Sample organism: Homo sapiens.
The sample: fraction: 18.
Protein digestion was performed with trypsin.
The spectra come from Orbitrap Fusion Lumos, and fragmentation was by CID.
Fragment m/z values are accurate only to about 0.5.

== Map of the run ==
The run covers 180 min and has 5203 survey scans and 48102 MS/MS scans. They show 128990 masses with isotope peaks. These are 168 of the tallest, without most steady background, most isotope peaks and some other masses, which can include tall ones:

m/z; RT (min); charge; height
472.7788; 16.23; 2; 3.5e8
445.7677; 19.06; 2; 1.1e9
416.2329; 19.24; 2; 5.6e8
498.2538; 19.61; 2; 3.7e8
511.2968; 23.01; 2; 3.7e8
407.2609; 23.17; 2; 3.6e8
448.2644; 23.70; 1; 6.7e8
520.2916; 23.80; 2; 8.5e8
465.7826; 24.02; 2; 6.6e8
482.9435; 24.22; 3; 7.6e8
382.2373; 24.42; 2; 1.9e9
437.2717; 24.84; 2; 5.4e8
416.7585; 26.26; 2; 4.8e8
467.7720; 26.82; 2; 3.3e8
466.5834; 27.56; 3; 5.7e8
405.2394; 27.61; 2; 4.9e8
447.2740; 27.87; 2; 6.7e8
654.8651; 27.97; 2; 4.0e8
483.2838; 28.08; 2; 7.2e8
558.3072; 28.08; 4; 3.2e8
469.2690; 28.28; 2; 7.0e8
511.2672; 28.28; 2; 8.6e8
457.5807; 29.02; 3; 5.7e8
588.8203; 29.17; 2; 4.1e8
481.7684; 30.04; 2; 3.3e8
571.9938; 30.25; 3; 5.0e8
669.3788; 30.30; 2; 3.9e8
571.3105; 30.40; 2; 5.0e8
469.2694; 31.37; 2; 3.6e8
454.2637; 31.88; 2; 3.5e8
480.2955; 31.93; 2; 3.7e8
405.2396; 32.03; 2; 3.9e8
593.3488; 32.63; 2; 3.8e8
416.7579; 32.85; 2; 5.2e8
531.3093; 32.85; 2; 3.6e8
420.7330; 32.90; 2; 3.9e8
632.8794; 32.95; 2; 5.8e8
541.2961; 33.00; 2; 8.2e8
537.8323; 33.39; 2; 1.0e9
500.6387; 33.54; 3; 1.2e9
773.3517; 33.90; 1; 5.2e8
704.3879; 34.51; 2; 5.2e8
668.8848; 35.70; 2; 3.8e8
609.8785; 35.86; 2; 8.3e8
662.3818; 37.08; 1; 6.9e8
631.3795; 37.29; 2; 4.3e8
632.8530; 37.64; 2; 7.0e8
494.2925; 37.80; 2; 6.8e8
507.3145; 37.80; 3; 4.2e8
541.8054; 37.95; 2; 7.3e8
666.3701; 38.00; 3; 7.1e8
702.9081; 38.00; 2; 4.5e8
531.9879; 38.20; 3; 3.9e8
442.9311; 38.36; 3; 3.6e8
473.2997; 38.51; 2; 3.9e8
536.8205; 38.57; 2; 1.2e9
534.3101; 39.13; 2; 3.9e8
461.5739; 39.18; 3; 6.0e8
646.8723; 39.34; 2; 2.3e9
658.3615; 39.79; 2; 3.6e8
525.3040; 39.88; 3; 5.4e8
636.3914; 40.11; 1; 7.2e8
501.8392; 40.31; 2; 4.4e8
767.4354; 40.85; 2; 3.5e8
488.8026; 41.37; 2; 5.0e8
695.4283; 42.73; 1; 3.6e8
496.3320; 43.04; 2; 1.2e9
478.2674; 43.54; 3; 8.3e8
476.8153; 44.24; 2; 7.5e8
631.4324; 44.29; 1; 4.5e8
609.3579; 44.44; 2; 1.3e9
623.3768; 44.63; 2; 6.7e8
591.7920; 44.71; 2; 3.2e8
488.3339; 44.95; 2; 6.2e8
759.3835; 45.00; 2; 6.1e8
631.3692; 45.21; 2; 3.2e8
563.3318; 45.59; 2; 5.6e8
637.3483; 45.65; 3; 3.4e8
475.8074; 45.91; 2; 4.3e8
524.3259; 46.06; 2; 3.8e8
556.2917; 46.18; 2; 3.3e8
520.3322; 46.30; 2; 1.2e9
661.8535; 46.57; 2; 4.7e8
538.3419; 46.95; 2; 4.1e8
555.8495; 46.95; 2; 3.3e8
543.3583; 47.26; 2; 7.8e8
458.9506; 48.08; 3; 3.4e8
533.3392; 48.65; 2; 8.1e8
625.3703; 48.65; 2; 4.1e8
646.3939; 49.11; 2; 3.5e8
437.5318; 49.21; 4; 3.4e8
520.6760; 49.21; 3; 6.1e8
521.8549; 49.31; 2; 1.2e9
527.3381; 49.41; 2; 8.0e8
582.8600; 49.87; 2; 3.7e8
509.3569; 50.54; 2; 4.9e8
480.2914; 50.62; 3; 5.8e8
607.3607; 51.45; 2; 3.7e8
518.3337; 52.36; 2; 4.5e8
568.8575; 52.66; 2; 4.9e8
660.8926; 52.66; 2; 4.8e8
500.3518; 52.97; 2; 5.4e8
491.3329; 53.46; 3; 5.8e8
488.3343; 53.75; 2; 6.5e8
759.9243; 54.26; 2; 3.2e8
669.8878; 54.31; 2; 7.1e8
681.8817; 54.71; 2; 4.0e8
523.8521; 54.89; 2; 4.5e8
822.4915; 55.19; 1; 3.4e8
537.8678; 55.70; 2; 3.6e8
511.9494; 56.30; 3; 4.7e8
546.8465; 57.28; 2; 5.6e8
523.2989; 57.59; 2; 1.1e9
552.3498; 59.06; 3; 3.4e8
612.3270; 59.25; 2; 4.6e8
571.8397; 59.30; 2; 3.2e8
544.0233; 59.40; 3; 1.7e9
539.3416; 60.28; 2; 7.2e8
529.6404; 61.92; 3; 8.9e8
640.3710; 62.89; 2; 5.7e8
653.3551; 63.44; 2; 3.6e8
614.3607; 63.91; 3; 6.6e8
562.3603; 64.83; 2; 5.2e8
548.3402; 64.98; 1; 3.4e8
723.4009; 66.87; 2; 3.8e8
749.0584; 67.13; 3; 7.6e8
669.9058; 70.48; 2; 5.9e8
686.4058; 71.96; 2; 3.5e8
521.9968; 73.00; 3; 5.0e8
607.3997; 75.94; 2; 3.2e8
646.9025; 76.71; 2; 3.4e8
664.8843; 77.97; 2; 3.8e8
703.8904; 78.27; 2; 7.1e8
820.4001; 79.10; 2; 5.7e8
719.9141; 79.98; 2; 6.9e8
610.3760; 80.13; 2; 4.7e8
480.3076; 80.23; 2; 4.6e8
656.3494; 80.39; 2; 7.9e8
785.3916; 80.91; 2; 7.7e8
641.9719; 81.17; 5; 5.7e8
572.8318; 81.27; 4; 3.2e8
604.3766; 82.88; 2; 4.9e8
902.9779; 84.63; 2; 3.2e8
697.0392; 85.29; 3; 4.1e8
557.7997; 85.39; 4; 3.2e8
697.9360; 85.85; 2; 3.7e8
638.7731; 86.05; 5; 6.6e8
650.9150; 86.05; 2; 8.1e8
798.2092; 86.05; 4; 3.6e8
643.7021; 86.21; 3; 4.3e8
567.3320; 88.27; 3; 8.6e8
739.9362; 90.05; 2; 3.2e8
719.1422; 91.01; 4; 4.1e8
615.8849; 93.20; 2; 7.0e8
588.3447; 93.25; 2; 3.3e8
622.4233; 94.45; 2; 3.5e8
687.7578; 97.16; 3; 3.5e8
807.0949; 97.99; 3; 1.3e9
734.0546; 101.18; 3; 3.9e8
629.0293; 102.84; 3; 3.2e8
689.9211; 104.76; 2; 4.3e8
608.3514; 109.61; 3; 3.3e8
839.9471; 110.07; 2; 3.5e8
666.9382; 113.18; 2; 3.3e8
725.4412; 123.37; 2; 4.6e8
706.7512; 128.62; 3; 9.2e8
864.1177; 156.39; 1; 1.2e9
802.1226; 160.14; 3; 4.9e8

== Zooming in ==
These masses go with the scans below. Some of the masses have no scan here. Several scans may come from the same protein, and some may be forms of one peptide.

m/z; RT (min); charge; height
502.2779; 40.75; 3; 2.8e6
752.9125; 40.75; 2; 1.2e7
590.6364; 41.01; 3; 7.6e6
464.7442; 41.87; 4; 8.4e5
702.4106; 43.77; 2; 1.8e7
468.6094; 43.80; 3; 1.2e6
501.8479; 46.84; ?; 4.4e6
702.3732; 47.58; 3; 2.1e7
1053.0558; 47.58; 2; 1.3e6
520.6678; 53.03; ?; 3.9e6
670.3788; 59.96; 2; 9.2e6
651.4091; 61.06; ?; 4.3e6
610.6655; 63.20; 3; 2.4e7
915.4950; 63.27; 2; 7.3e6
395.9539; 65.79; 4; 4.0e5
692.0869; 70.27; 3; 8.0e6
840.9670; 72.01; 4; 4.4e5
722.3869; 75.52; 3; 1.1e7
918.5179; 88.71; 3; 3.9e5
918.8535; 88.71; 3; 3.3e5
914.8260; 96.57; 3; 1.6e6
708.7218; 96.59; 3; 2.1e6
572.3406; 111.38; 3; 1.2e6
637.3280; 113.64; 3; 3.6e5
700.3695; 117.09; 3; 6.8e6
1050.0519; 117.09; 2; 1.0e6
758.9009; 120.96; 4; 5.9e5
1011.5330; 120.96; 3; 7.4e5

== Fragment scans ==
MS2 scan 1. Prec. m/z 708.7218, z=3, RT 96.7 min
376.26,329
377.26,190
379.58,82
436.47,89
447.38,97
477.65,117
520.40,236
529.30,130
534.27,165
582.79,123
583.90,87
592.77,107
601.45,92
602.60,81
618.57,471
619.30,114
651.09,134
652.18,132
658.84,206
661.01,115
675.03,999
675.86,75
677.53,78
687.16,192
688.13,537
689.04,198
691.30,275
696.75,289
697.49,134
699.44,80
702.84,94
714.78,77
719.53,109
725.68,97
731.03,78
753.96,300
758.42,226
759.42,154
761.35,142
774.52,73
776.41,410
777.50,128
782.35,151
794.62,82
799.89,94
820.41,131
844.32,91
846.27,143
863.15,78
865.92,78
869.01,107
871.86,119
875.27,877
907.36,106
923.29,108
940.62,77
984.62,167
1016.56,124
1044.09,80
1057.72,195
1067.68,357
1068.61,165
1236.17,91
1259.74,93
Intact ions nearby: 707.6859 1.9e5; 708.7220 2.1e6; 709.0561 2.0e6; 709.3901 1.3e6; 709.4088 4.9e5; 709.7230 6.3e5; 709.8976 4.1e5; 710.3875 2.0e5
Ranked matches:
  [TMT6plex]-NYSSIC[Carbamidomethyl]LPAIGTGNAK[TMT6plex] - 0.90
Protein: Protein mono-ADP-ribosyltransferase PARP14 (PARP14, Q460N5)
Matched peaks: {"376.26": "y1", "447.38": "y2", "529.30": "y9++", "582.79": "b8++", "601.45": "y4-NH3", "618.57": "y4 or b9++", "675.03": "b10++", "719.53": "y5", "753.96": "b12++", "776.41": "y6", "782.35": "b13++", "794.62": "b5", "865.92": "b15-H2O++", "875.27": "b15++", "1057.72": "y9", "1067.68": "b7", "1068.61": "b7 isotope"}

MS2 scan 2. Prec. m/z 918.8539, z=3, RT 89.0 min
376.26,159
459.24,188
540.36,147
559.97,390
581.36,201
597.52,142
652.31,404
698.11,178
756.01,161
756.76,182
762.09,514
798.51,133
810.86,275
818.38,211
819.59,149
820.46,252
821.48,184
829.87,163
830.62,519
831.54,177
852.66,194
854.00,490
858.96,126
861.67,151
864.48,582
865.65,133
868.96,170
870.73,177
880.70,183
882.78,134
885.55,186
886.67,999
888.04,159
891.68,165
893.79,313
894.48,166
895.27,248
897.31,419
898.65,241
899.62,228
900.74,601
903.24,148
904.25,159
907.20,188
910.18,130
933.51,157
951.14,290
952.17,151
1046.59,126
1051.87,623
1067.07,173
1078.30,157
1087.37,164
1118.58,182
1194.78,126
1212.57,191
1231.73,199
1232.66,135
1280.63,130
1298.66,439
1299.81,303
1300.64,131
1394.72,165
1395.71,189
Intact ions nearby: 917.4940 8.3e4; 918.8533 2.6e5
Ranked matches:
  [TMT6plex]-TYSAPAINAIQGGSFESPK[TMT6plex]K[TMT6plex] at M+1 - 0.99
Protein: Oxysterol-binding protein-related protein 3 (OSBPL3, Q9H4L5)
Matched peaks: {"376.26": "y1", "559.97": "b9++", "581.36": "b3", "597.52": "y6++", "652.31": "b4", "698.11": "y9++", "762.09": "y10++", "818.38": "y11++", "820.46": "b6", "830.62": "y3", "831.54": "y3 isotope", "854.00": "y12++", "910.18": "b16-H2O++", "933.51": "b7", "1046.59": "y5", "1051.87": "y16++", "1078.30": "y17-H2O++", "1087.37": "y17++", "1118.58": "b9", "1231.73": "b10", "1232.66": "b10 isotope", "1394.72": "y9"}

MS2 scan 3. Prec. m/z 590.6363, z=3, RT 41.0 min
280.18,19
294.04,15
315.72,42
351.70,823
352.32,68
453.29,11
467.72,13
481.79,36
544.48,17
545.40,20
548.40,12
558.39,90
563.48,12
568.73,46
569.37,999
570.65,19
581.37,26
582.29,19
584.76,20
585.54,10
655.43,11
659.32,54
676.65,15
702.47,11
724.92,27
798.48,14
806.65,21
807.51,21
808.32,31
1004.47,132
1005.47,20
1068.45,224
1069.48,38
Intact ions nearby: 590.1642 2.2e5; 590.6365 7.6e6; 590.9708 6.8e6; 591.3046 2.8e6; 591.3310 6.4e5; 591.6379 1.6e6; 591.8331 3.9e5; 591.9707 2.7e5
Ranked matches:
  [TMT6plex]-K[TMT6plex]DPYPEEMM[Oxidation]R - 0.80
  [TMT6plex]-K[TMT6plex]DPYPEEM[Oxidation]MR - 0.20
Localization is not certain.
Protein: Tight junction protein 1 (TJP1, Q07157)
Matched peaks (first sequence): {"351.70": "b2++", "481.79": "b4++", "659.32": "b7++", "724.92": "b8++", "808.32": "y6", "1068.45": "y8", "1069.48": "y8 isotope"}

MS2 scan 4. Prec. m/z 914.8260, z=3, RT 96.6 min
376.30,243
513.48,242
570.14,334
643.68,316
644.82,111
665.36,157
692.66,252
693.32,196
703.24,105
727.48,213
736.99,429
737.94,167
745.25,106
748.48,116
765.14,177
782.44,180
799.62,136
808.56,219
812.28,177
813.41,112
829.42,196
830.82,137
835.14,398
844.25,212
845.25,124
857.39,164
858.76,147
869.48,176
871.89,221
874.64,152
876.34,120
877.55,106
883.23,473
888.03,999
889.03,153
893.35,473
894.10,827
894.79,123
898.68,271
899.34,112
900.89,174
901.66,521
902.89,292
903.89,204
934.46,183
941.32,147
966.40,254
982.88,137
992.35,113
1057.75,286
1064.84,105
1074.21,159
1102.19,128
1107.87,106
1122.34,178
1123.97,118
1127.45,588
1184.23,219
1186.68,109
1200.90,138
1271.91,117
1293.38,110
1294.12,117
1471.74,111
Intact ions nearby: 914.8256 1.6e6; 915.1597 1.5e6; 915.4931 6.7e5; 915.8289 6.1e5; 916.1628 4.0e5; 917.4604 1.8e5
Ranked matches:
  [TMT6plex]-LK[TMT6plex]EPVLFVSGSADEM[Oxidation]C[Carbamidomethyl]EK[TMT6plex] - 0.99
Protein: Testis-expressed protein 30 (TEX30, Q5JUR7)
Matched peaks: {"376.30": "y1", "513.48": "b5++", "570.14": "b6++", "643.68": "b7++", "665.36": "y3", "727.48": "b9-H2O++", "765.14": "b10++", "799.62": "b11-H2O++", "808.56": "b11++", "812.28": "y4", "813.41": "y4 isotope", "829.42": "b3", "835.14": "b12-H2O++", "844.25": "b12++", "901.66": "b13++", "941.32": "y5", "966.40": "b14++", "1127.45": "y7", "1184.23": "b17++", "1200.90": "y17++", "1471.74": "b9"}

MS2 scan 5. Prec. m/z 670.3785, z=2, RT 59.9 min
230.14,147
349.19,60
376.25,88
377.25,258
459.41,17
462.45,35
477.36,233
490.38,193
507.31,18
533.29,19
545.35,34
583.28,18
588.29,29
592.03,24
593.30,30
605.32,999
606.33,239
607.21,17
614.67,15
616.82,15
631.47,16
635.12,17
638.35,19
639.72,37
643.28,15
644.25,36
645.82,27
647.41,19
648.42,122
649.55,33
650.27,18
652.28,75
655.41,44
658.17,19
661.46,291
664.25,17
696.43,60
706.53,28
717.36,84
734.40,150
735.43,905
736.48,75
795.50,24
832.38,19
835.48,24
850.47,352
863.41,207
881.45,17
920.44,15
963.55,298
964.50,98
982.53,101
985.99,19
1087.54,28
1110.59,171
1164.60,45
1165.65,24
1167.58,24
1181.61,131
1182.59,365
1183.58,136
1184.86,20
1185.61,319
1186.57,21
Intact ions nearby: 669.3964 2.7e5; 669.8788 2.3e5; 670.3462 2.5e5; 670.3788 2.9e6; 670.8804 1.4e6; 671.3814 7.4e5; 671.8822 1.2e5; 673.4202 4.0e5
Ranked matches:
  [TMT6plex]-FIDEETK[TMT6plex] - 0.99
Protein: SKA complex subunit 1 (SKA1, Q96BD8)
Matched peaks: {"349.19": "a1", "376.25": "y1", "377.25": "b1", "462.45": "a2", "477.36": "y2", "490.38": "b2", "605.32": "b3", "661.46": "p-H2O++", "717.36": "y4-H2O or b4-NH3", "734.40": "b4", "735.43": "y4", "736.48": "y4 isotope", "835.48": "a5", "850.47": "y5", "863.41": "b5", "963.55": "y6", "964.50": "b6"}

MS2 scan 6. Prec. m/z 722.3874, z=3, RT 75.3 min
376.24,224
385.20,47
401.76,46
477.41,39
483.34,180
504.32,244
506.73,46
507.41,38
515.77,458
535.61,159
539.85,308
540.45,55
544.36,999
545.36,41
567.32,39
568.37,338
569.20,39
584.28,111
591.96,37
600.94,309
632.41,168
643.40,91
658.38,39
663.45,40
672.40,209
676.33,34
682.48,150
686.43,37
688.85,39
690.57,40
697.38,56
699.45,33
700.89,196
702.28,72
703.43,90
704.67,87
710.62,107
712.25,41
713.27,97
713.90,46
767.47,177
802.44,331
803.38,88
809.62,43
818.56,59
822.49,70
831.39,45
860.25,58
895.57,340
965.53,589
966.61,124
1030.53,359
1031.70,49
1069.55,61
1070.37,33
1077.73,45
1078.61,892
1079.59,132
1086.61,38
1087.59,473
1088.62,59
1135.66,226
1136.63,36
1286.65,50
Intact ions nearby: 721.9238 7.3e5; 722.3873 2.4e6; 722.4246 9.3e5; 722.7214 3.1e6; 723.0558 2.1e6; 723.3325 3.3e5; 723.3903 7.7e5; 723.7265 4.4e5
Ranked matches:
  [TMT6plex]-TISGDVYIGPDDAQQK[TMT6plex] - 0.99
Protein: Pirin (PIR, O00625)
Matched peaks: {"376.24": "y1", "483.34": "b7++", "504.32": "y2", "515.77": "y7++", "539.85": "b8++", "544.36": "y8++", "568.37": "b9++", "600.94": "y9++", "632.41": "y3", "682.48": "y10++", "686.43": "y4-NH3", "703.43": "y4 or b5", "767.47": "b13++", "802.44": "b6", "803.38": "b6 isotope", "818.56": "y5", "822.49": "b14-H2O++", "831.39": "b14++", "895.57": "b15++", "965.53": "b7", "966.61": "b7 isotope", "1030.53": "y7", "1031.70": "y7 isotope", "1069.55": "y8-H2O", "1070.37": "y8-H2O isotope", "1078.61": "b8", "1079.59": "b8 isotope", "1087.59": "y8", "1088.62": "y8 isotope", "1135.66": "b9", "1136.63": "b9 isotope"}

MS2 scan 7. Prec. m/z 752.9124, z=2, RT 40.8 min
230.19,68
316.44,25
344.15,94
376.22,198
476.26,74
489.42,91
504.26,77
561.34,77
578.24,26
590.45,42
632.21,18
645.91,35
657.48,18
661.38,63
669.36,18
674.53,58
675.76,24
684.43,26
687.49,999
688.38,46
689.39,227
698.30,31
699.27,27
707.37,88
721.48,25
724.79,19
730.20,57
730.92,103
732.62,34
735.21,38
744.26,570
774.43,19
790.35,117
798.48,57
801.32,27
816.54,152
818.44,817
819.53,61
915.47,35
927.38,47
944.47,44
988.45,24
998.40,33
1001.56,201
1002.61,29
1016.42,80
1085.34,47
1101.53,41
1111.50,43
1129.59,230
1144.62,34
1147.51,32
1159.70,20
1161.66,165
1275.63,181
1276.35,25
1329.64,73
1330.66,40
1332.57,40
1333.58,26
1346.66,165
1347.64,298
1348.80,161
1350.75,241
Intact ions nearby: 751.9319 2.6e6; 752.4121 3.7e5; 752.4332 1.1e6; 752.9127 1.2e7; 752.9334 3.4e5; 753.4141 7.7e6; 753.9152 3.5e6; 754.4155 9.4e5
Ranked matches:
  [TMT6plex]-NC[Carbamidomethyl]GQEPTLK[TMT6plex] - 0.99
Protein: SKA complex subunit 1 (SKA1, Q96BD8)
Matched peaks: {"344.15": "b1", "376.22": "y1", "476.26": "a2", "489.42": "y2", "504.26": "b2", "561.34": "b3", "590.45": "y3", "661.38": "a4", "687.49": "y4", "688.38": "y4 isotope", "689.39": "b4", "744.26": "p-H2O++", "790.35": "a5", "798.48": "y5-H2O", "801.32": "b5-NH3", "816.54": "y5", "818.44": "b5", "819.53": "b5 isotope", "915.47": "b6", "998.40": "b7-H2O", "1001.56": "y7", "1002.61": "y7 isotope", "1016.42": "b7", "1111.50": "b8-H2O", "1129.59": "b8", "1144.62": "y8-NH3", "1161.66": "y8"}

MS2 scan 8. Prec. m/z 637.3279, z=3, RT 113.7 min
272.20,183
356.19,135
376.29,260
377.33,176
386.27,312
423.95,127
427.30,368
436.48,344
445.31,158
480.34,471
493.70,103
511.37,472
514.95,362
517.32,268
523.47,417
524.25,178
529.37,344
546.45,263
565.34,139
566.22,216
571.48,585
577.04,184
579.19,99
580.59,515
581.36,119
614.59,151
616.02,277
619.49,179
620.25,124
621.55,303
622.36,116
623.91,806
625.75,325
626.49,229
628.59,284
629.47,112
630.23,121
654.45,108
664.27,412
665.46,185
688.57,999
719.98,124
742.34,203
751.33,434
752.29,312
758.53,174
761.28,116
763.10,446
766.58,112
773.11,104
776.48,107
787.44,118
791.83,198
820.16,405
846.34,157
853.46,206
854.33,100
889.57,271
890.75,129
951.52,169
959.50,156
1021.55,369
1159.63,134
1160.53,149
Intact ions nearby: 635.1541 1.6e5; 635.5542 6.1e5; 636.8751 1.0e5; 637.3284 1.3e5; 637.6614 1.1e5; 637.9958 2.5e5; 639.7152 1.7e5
Ranked matches:
  [TMT6plex]-LSGM[Oxidation]PDLSLSFMNPR - 0.99
Protein: AP-3 complex subunit mu-1 (AP3M1, Q9Y2T2)
Matched peaks: {"272.20": "y2", "376.29": "y6++", "386.27": "y3", "423.95": "y7-H2O++ or b6++", "480.34": "b7++", "514.95": "b8-H2O++", "517.32": "y4", "571.48": "b9-H2O++", "580.59": "b9++", "623.91": "b10++", "664.27": "y5", "665.46": "y5 isotope", "688.57": "b11-H2O++", "751.33": "y6", "763.10": "b12++", "820.16": "b13++", "846.34": "b6", "951.52": "y8", "959.50": "b7", "1159.63": "b9"}

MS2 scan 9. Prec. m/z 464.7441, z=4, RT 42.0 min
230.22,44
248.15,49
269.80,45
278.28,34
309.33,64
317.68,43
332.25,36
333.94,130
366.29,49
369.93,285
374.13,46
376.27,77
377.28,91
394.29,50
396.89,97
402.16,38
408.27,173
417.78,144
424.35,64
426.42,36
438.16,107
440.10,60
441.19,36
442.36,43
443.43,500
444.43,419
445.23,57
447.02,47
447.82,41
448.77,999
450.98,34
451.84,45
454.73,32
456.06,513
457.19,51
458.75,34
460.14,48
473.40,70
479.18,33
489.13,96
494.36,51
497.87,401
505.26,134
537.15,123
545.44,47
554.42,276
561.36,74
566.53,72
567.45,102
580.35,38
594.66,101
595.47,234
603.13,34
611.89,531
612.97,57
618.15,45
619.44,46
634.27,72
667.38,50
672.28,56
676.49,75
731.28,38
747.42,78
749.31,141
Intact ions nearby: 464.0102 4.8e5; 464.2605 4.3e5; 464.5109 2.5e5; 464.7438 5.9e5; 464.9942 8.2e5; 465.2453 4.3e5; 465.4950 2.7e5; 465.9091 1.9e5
Ranked matches:
  [TMT6plex]-M[Oxidation]QEDLC[Carbamidomethyl]HIAHK[TMT6plex] - 0.99
Protein: Oxysterol-binding protein-related protein 3 (OSBPL3, Q9H4L5)
Matched peaks: {"369.93": "y7+++", "376.27": "y1", "377.28": "b1", "408.27": "y8+++", "417.78": "y5++", "497.87": "y6++", "505.26": "b2", "554.42": "y7++", "611.89": "y8++", "634.27": "b3", "749.31": "b4"}

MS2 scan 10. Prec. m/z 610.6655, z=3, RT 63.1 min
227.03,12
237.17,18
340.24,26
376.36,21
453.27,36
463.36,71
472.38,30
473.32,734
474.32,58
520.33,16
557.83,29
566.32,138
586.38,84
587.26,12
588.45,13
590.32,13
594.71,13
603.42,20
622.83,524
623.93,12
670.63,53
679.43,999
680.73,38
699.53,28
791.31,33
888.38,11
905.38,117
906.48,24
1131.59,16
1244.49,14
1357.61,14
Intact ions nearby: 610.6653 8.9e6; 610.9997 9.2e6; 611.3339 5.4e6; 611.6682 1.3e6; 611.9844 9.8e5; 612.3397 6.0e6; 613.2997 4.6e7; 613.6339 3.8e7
Ranked matches:
  [TMT6plex]-SC[Carbamidomethyl]EGQNPELLPK[TMT6plex] - 0.99
Protein: Anillin (ANLN, Q9NQW6)
Matched peaks: {"376.36": "y1", "453.27": "b6++", "463.36": "y6++", "473.32": "y2", "474.32": "y2 isotope", "566.32": "b8++", "586.38": "y3", "587.26": "y3 isotope", "622.83": "b9++", "679.43": "b10++", "699.53": "y4", "791.31": "b5", "905.38": "b6", "906.48": "b6 isotope", "1244.49": "b9", "1357.61": "b10"}

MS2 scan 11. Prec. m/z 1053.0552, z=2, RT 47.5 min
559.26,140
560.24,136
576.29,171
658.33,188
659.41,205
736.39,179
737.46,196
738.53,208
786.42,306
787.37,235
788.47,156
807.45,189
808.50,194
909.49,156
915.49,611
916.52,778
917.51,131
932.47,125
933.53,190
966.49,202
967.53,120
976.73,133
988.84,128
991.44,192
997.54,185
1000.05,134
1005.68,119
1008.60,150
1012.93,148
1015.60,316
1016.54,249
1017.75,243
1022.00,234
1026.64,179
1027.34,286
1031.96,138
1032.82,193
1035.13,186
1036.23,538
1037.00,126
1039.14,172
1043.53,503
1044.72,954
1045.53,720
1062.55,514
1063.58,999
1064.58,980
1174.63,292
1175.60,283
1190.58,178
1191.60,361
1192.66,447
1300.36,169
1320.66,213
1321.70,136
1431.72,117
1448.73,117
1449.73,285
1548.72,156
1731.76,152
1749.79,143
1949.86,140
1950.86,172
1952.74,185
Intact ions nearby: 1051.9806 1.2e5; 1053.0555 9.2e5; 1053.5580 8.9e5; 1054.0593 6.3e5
Ranked matches:
  [TMT6plex]-QNSVQEQPGTAC[Carbamidomethyl]LSK[TMT6plex] - 0.99
Protein: Anillin (ANLN, Q9NQW6)
Matched peaks: {"559.26": "b3", "576.29": "y3", "658.33": "b4", "736.39": "y4", "786.42": "b5", "807.45": "y5", "915.49": "b6", "1026.64": "b7-NH3", "1043.53": "b7", "1062.55": "y8", "1190.58": "y9"}

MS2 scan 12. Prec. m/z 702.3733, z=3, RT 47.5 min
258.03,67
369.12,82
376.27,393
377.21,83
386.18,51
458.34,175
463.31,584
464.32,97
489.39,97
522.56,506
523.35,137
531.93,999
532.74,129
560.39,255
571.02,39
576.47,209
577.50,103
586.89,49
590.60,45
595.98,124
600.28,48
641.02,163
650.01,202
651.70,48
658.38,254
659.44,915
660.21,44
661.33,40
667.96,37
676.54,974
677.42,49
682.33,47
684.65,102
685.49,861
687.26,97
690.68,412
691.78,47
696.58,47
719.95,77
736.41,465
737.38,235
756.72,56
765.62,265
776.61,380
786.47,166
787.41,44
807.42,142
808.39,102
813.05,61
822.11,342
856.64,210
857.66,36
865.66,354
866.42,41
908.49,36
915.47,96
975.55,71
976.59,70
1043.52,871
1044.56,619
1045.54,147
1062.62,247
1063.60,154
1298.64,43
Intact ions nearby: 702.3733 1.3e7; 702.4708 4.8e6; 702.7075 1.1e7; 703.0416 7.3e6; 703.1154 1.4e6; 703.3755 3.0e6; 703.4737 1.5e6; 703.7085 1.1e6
Same neutral mass as scan 11, in a different charge state and at about the same time. The peaks in common include that scan's b4, b5, b6, b7, y3, y4, y5 and y8.
Ranked matches:
  [TMT6plex]-QNSVQEQPGTAC[Carbamidomethyl]LSK[TMT6plex] - 0.99
Protein: Anillin (ANLN, Q9NQW6)
Matched peaks: {"376.27": "y1", "377.21": "y1 isotope", "458.34": "b6++", "463.31": "y2", "464.32": "y2 isotope", "522.56": "b7++", "531.93": "y8++", "571.02": "b8++", "576.47": "y3", "577.50": "y3 isotope", "586.89": "y9-H2O++", "595.98": "y9++", "641.02": "b10-H2O++", "650.01": "b10++", "658.38": "b4", "676.54": "b11-H2O++", "685.49": "b11++", "696.58": "p-H2O+++", "736.41": "y4", "737.38": "y4 isotope", "765.62": "b12++ or y12-NH3++", "786.47": "b5", "787.41": "b5 isotope", "807.42": "y5", "813.05": "b13-H2O++", "822.11": "b13++", "856.64": "b14-H2O++", "865.66": "b14++", "908.49": "y6", "915.47": "b6", "1043.52": "b7", "1044.56": "b7 isotope", "1062.62": "y8", "1063.60": "y8 isotope", "1298.64": "b10"}

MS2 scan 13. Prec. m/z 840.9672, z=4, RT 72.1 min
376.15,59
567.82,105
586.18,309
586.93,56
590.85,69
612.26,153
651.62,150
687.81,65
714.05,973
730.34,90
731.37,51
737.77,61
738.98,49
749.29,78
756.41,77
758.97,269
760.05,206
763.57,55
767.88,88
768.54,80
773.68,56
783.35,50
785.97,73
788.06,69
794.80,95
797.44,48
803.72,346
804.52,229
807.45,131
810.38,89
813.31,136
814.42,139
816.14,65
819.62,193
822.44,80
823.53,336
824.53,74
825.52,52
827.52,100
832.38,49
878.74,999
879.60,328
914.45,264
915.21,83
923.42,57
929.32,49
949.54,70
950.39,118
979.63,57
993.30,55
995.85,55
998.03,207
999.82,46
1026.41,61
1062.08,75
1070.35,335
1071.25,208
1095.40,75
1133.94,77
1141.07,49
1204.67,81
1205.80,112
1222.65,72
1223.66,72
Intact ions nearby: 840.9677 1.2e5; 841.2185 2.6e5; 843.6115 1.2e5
Ranked matches:
  LASVPAGGAVAVSAAPGSAAPAAGSAPAAAEEK[TMT6plex]K[TMT6plex] - 0.99
Protein: Large ribosomal subunit protein P2 (RPLP2, P05387)
Matched peaks: {"376.15": "y1", "651.62": "y8++", "714.05": "y19+++", "730.34": "y10++", "758.97": "y11++ or b19-H2O++", "767.88": "b19++", "803.72": "b20++", "823.53": "b10", "824.53": "b10 isotope", "878.74": "y14++ or b22-H2O++", "949.54": "y16++", "1070.35": "y19++", "1204.67": "y7", "1222.65": "b15"}

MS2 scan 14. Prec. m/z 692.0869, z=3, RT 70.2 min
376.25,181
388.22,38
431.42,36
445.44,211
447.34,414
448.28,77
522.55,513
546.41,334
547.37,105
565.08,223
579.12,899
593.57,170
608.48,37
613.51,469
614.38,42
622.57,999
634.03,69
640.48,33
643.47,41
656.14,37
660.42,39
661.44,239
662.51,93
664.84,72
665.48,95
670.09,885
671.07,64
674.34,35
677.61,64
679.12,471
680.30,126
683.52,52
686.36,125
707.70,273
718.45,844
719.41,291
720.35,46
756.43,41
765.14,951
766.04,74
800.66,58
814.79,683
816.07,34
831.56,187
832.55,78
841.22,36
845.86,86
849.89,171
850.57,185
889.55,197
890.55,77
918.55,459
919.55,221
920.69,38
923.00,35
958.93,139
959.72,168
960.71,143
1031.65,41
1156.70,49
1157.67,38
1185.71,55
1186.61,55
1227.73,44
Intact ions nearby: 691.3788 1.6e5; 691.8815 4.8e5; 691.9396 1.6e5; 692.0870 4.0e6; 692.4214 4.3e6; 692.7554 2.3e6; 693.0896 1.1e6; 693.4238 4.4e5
Ranked matches:
  [TMT6plex]-K[TMT6plex]STNPGISIGDVAK[TMT6plex] - 0.99
Protein: High mobility group protein B3 (HMGB3, O15347)
Matched peaks: {"376.25": "y1", "445.44": "b4++", "447.34": "y2", "448.28": "y2 isotope", "522.55": "b6++", "546.41": "y3", "547.37": "y3 isotope", "579.12": "b7++", "593.57": "y10++", "613.51": "b8-H2O++", "622.57": "b8++", "643.47": "y4-H2O", "661.44": "y4", "662.51": "y4 isotope", "670.09": "b9-H2O++", "674.34": "b2", "679.12": "b9++", "686.36": "p-H2O+++", "707.70": "b10++", "718.45": "y5", "719.41": "y5 isotope", "765.14": "b11++", "814.79": "b12++", "831.56": "y6", "832.55": "y6 isotope", "849.89": "b13++", "889.55": "b4", "890.55": "b4 isotope", "918.55": "y7", "919.55": "y7 isotope", "1031.65": "y8", "1156.70": "b7", "1157.67": "b7 isotope", "1185.71": "y10"}

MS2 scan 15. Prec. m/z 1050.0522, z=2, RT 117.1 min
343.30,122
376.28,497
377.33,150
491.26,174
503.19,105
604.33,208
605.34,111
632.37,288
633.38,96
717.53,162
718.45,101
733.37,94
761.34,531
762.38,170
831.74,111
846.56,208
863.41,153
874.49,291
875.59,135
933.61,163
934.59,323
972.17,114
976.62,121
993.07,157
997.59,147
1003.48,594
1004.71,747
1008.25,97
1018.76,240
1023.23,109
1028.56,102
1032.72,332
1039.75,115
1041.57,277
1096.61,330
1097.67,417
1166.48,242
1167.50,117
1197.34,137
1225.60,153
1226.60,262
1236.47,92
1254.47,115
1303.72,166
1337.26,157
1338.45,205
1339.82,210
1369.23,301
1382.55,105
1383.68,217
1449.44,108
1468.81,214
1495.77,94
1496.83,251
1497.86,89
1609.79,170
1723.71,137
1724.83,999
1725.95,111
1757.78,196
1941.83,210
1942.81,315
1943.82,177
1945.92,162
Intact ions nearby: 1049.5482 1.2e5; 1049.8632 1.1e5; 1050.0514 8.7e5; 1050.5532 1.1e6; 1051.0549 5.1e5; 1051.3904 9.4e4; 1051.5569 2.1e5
Ranked matches:
  [TMT6plex]-LC[Carbamidomethyl]EELEYSELLDK[TMT6plex] - 0.99
Protein: Oxysterol-binding protein-related protein 3 (OSBPL3, Q9H4L5)
Matched peaks: {"343.30": "b1", "376.28": "y1", "377.33": "y1 isotope", "491.26": "y2", "503.19": "b2", "604.33": "a3 or y3", "632.37": "b3", "633.38": "b3 isotope", "717.53": "y4", "733.37": "a4", "761.34": "b4", "762.38": "b4 isotope", "846.56": "y5", "874.49": "b5", "875.59": "b5 isotope", "933.61": "y6", "1003.48": "b6", "1096.61": "y7", "1166.48": "b7", "1167.50": "b7 isotope", "1225.60": "y8", "1382.55": "b9", "1495.77": "b10", "1723.71": "b12"}

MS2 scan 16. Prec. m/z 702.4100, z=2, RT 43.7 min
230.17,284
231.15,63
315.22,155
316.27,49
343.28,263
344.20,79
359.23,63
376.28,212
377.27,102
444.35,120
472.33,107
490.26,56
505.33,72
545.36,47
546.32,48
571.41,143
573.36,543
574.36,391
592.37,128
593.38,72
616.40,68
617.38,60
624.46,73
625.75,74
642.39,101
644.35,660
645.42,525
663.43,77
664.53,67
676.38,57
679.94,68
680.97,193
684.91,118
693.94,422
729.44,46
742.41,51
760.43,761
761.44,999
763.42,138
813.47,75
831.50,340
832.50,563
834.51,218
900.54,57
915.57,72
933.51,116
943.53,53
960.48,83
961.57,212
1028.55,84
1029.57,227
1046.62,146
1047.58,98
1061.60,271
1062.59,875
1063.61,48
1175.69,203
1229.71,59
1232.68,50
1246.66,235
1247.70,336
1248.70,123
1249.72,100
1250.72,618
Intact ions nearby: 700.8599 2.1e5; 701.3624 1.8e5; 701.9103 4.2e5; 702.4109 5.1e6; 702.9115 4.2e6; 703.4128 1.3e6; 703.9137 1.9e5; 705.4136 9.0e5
Ranked matches:
  [TMT6plex]-ITEAPASEK[TMT6plex] - 0.99
Protein: High mobility group nucleosome-binding domain-containing protein 5 (HMGN5, P82970)
Matched peaks: {"315.22": "a1", "343.28": "b1", "359.23": "y1-NH3", "376.28": "y1", "444.35": "b2", "505.33": "y2", "545.36": "a3", "573.36": "b3", "592.37": "y3", "616.40": "a4", "644.35": "b4", "663.43": "y4", "742.41": "y5-H2O", "760.43": "y5", "813.47": "y6-H2O", "831.50": "y6", "943.53": "y7-NH3", "960.48": "y7", "1028.55": "b8", "1061.60": "y8"}

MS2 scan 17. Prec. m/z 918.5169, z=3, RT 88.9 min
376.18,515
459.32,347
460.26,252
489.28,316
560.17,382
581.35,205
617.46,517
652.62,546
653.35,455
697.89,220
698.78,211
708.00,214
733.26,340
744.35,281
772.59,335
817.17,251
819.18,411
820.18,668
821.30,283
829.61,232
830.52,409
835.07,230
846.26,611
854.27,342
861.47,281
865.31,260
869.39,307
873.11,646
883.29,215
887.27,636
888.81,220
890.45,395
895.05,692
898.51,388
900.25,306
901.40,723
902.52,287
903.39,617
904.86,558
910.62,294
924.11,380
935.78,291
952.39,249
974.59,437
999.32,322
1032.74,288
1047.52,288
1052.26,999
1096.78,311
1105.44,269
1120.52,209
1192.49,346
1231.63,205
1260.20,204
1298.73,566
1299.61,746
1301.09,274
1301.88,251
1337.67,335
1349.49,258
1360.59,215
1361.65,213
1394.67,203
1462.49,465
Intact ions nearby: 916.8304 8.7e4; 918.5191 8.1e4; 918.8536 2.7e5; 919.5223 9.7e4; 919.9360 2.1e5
Ranked matches:
  [TMT6plex]-TYSAPAINAIQGGSFESPK[TMT6plex]K[TMT6plex] - 0.99
Protein: Oxysterol-binding protein-related protein 3 (OSBPL3, Q9H4L5)
Matched peaks: {"376.18": "y1", "459.32": "y4++", "581.35": "b3", "697.89": "y9++", "733.26": "y2", "820.18": "b6", "821.30": "b6 isotope", "830.52": "y3", "854.27": "y12++ or b15++", "1047.52": "b8", "1231.63": "b10", "1337.67": "y8", "1394.67": "y9"}

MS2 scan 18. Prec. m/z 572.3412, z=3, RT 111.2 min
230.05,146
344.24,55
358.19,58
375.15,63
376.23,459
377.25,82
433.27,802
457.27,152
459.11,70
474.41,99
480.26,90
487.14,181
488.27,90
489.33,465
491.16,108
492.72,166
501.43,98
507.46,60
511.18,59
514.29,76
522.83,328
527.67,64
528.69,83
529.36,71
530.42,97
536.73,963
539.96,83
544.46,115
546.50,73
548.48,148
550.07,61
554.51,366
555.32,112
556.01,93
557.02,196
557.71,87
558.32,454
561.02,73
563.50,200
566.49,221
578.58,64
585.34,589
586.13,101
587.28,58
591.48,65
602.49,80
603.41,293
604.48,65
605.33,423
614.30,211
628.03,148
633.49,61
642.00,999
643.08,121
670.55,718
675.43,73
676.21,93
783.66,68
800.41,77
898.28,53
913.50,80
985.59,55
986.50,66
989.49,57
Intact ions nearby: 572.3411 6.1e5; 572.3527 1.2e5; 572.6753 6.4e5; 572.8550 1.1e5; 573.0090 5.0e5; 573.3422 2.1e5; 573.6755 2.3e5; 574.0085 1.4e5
Ranked matches:
  [TMT6plex]-NIEDVIAQGIGK[TMT6plex] - 0.99
Protein: Large ribosomal subunit protein P2 (RPLP2, P05387)
Matched peaks: {"344.24": "b1", "358.19": "y1-H2O", "376.23": "y1", "377.25": "y1 isotope", "433.27": "y2", "457.27": "b2 or b6++", "492.72": "b7++", "529.36": "y3-NH3", "546.50": "y3", "558.32": "a3", "566.49": "p-H2O+++", "585.34": "b9++ or y4-H2O", "603.41": "y4", "604.48": "y4 isotope", "642.00": "b10++", "670.55": "b11++", "800.41": "b5", "913.50": "b6"}

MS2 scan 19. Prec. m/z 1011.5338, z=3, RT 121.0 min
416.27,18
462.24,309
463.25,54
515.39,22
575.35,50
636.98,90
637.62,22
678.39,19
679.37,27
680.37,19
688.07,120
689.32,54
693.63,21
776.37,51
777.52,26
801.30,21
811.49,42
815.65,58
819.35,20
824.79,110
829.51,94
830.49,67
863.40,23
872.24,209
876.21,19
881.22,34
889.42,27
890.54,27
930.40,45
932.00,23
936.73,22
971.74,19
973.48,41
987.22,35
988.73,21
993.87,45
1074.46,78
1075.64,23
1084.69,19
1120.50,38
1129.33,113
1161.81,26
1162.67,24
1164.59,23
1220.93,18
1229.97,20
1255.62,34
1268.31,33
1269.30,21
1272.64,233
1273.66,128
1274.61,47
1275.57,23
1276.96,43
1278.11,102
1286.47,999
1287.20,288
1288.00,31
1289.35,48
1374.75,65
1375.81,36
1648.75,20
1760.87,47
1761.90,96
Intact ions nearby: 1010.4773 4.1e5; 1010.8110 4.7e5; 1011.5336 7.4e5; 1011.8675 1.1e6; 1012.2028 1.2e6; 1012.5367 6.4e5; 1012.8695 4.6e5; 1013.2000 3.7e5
Ranked matches:
  [TMT6plex]-SVVNSITGSSNVGDTLPTGQLSNIPW[Trp->Kynurenin]R - 0.85
Protein: AP-3 complex subunit mu-1 (AP3M1, Q9Y2T2)
Matched peaks: {"416.27": "b2", "462.24": "y3", "463.25": "y3 isotope", "515.39": "b3", "575.35": "y4", "636.98": "y11++", "688.07": "b12++", "689.32": "y5", "776.37": "y6", "777.52": "y6 isotope", "801.30": "y14++", "811.49": "b6-H2O", "824.79": "b15++", "829.51": "b6", "889.42": "y7", "930.40": "b7", "936.73": "y17++", "1129.33": "b21++", "1255.62": "y11-NH3", "1272.64": "y11", "1273.66": "y11 isotope", "1286.47": "b24++", "1374.75": "b12", "1375.81": "b12 isotope", "1760.87": "b16"}

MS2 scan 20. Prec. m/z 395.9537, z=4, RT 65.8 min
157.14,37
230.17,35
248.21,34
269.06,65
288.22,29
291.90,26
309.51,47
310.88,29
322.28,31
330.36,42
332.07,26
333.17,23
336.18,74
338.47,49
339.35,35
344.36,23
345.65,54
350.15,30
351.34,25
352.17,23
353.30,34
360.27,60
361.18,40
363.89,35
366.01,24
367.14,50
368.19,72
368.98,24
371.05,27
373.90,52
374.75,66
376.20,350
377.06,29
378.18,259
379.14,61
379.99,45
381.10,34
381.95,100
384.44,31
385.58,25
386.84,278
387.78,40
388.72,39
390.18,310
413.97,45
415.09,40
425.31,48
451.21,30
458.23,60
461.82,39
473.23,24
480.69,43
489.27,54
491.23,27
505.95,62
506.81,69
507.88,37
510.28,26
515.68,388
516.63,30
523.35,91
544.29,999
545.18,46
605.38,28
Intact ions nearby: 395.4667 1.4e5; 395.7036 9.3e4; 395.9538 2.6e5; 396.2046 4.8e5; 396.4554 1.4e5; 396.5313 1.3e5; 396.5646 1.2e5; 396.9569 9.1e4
Ranked matches: unassigned

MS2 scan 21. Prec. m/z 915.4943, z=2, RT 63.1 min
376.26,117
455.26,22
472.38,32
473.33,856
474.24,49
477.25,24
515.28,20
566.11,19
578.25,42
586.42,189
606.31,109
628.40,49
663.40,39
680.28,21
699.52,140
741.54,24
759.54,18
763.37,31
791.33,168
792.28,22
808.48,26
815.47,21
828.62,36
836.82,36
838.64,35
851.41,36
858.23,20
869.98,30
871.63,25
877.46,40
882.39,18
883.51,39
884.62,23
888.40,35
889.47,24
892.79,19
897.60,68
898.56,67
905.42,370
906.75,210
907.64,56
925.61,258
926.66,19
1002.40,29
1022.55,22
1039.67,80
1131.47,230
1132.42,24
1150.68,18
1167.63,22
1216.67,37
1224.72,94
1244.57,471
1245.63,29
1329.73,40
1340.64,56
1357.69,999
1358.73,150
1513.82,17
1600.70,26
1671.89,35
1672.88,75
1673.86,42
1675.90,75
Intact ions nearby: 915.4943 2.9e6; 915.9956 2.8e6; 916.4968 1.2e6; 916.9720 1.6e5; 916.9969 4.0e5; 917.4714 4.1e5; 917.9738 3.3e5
The same neutral mass as scan 10, in a different charge state and at about the same time. The peaks in common include that scan's b5, b6, b9, b10, y1, y2, y3 and y4.
Ranked matches:
  [TMT6plex]-SC[Carbamidomethyl]EGQNPELLPK[TMT6plex] - 0.99
Protein: Anillin (ANLN, Q9NQW6)
Matched peaks: {"376.26": "y1", "455.26": "y2-H2O", "473.33": "y2", "474.24": "y2 isotope", "477.25": "b2", "578.25": "a3", "586.42": "y3", "606.31": "b3", "663.40": "b4", "699.52": "y4", "763.37": "a5", "791.33": "b5", "792.28": "b5 isotope", "828.62": "y5", "877.46": "a6", "888.40": "b6-NH3", "889.47": "b6-NH3 isotope", "905.42": "b6", "906.75": "p-H2O++", "925.61": "y6", "926.66": "y6 isotope", "1002.40": "b7", "1022.55": "y7-NH3", "1039.67": "y7", "1131.47": "b8", "1132.42": "b8 isotope", "1150.68": "y8-NH3", "1167.63": "y8", "1216.67": "a9", "1224.72": "y9", "1244.57": "b9", "1245.63": "b9 isotope", "1329.73": "a10", "1340.64": "b10-NH3", "1357.69": "b10", "1358.73": "b10 isotope", "1513.82": "y11"}

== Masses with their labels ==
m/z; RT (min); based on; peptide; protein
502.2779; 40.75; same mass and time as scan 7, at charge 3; [TMT6plex]-NC[Carbamidomethyl]GQEPTLK[TMT6plex]; SKA1
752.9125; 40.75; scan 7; [TMT6plex]-NC[Carbamidomethyl]GQEPTLK[TMT6plex]; SKA1
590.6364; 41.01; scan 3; [TMT6plex]-K[TMT6plex]DPYPEEMM[Oxidation]R (site uncertain); TJP1
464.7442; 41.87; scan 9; [TMT6plex]-M[Oxidation]QEDLC[Carbamidomethyl]HIAHK[TMT6plex]; OSBPL3
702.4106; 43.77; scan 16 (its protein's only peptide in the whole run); [TMT6plex]-ITEAPASEK[TMT6plex]; HMGN5 (rests on one peptide)
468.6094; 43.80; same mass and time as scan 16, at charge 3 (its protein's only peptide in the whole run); [TMT6plex]-ITEAPASEK[TMT6plex]; HMGN5 (rests on one peptide)
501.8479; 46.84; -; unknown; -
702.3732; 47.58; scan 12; [TMT6plex]-QNSVQEQPGTAC[Carbamidomethyl]LSK[TMT6plex]; ANLN
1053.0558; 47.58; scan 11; [TMT6plex]-QNSVQEQPGTAC[Carbamidomethyl]LSK[TMT6plex]; ANLN
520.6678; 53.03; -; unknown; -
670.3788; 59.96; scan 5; [TMT6plex]-FIDEETK[TMT6plex]; SKA1
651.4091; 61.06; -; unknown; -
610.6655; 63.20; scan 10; [TMT6plex]-SC[Carbamidomethyl]EGQNPELLPK[TMT6plex]; ANLN
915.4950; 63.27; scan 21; [TMT6plex]-SC[Carbamidomethyl]EGQNPELLPK[TMT6plex]; ANLN
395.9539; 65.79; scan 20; unknown; -
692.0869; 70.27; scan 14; [TMT6plex]-K[TMT6plex]STNPGISIGDVAK[TMT6plex]; HMGB3
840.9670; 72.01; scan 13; LASVPAGGAVAVSAAPGSAAPAAGSAPAAAEEK[TMT6plex]K[TMT6plex]; RPLP2
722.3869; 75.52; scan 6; [TMT6plex]-TISGDVYIGPDDAQQK[TMT6plex]; PIR
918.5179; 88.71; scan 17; [TMT6plex]-TYSAPAINAIQGGSFESPK[TMT6plex]K[TMT6plex]; OSBPL3
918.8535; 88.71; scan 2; [TMT6plex]-TYSAPAINAIQGGSFESPK[TMT6plex]K[TMT6plex] at M+1; OSBPL3
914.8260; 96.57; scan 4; [TMT6plex]-LK[TMT6plex]EPVLFVSGSADEM[Oxidation]C[Carbamidomethyl]EK[TMT6plex]; TEX30
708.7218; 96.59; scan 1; [TMT6plex]-NYSSIC[Carbamidomethyl]LPAIGTGNAK[TMT6plex]; PARP14
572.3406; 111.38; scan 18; [TMT6plex]-NIEDVIAQGIGK[TMT6plex]; RPLP2
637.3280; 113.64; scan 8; [TMT6plex]-LSGM[Oxidation]PDLSLSFMNPR; AP3M1
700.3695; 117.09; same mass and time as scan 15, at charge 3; [TMT6plex]-LC[Carbamidomethyl]EELEYSELLDK[TMT6plex]; OSBPL3
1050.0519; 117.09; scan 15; [TMT6plex]-LC[Carbamidomethyl]EELEYSELLDK[TMT6plex]; OSBPL3
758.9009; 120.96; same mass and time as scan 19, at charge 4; [TMT6plex]-SVVNSITGSSNVGDTLPTGQLSNIPW[Trp->Kynurenin]R; AP3M1
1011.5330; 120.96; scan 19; [TMT6plex]-SVVNSITGSSNVGDTLPTGQLSNIPW[Trp->Kynurenin]R; AP3M1

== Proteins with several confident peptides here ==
- Scans 2, 9, 15 and 17: 3 peptides of Oxysterol-binding protein-related protein 3 (OSBPL3, Q9H4L5). These scans cover residues 249-268, 332-342 and 559-571 of its 887 residues.
- Scans 5 and 7: 2 peptides of SKA complex subunit 1 (SKA1, Q96BD8). These scans cover residues 28-36 and 197-203 of its 255 residues.
- Scans 8 and 19: 2 peptides of AP-3 complex subunit mu-1 (AP3M1, Q9Y2T2). These scans cover residues 142-168 and 212-226 of its 418 residues.
- Scans 10, 11, 12 and 21: 2 peptides of Anillin (ANLN, Q9NQW6). These scans cover residues 223-237 and 308-319 of its 1124 residues.
- Scans 13 and 18: 2 peptides of Large ribosomal subunit protein P2 (RPLP2, P05387). These scans cover residues 50-95 of its 115 residues.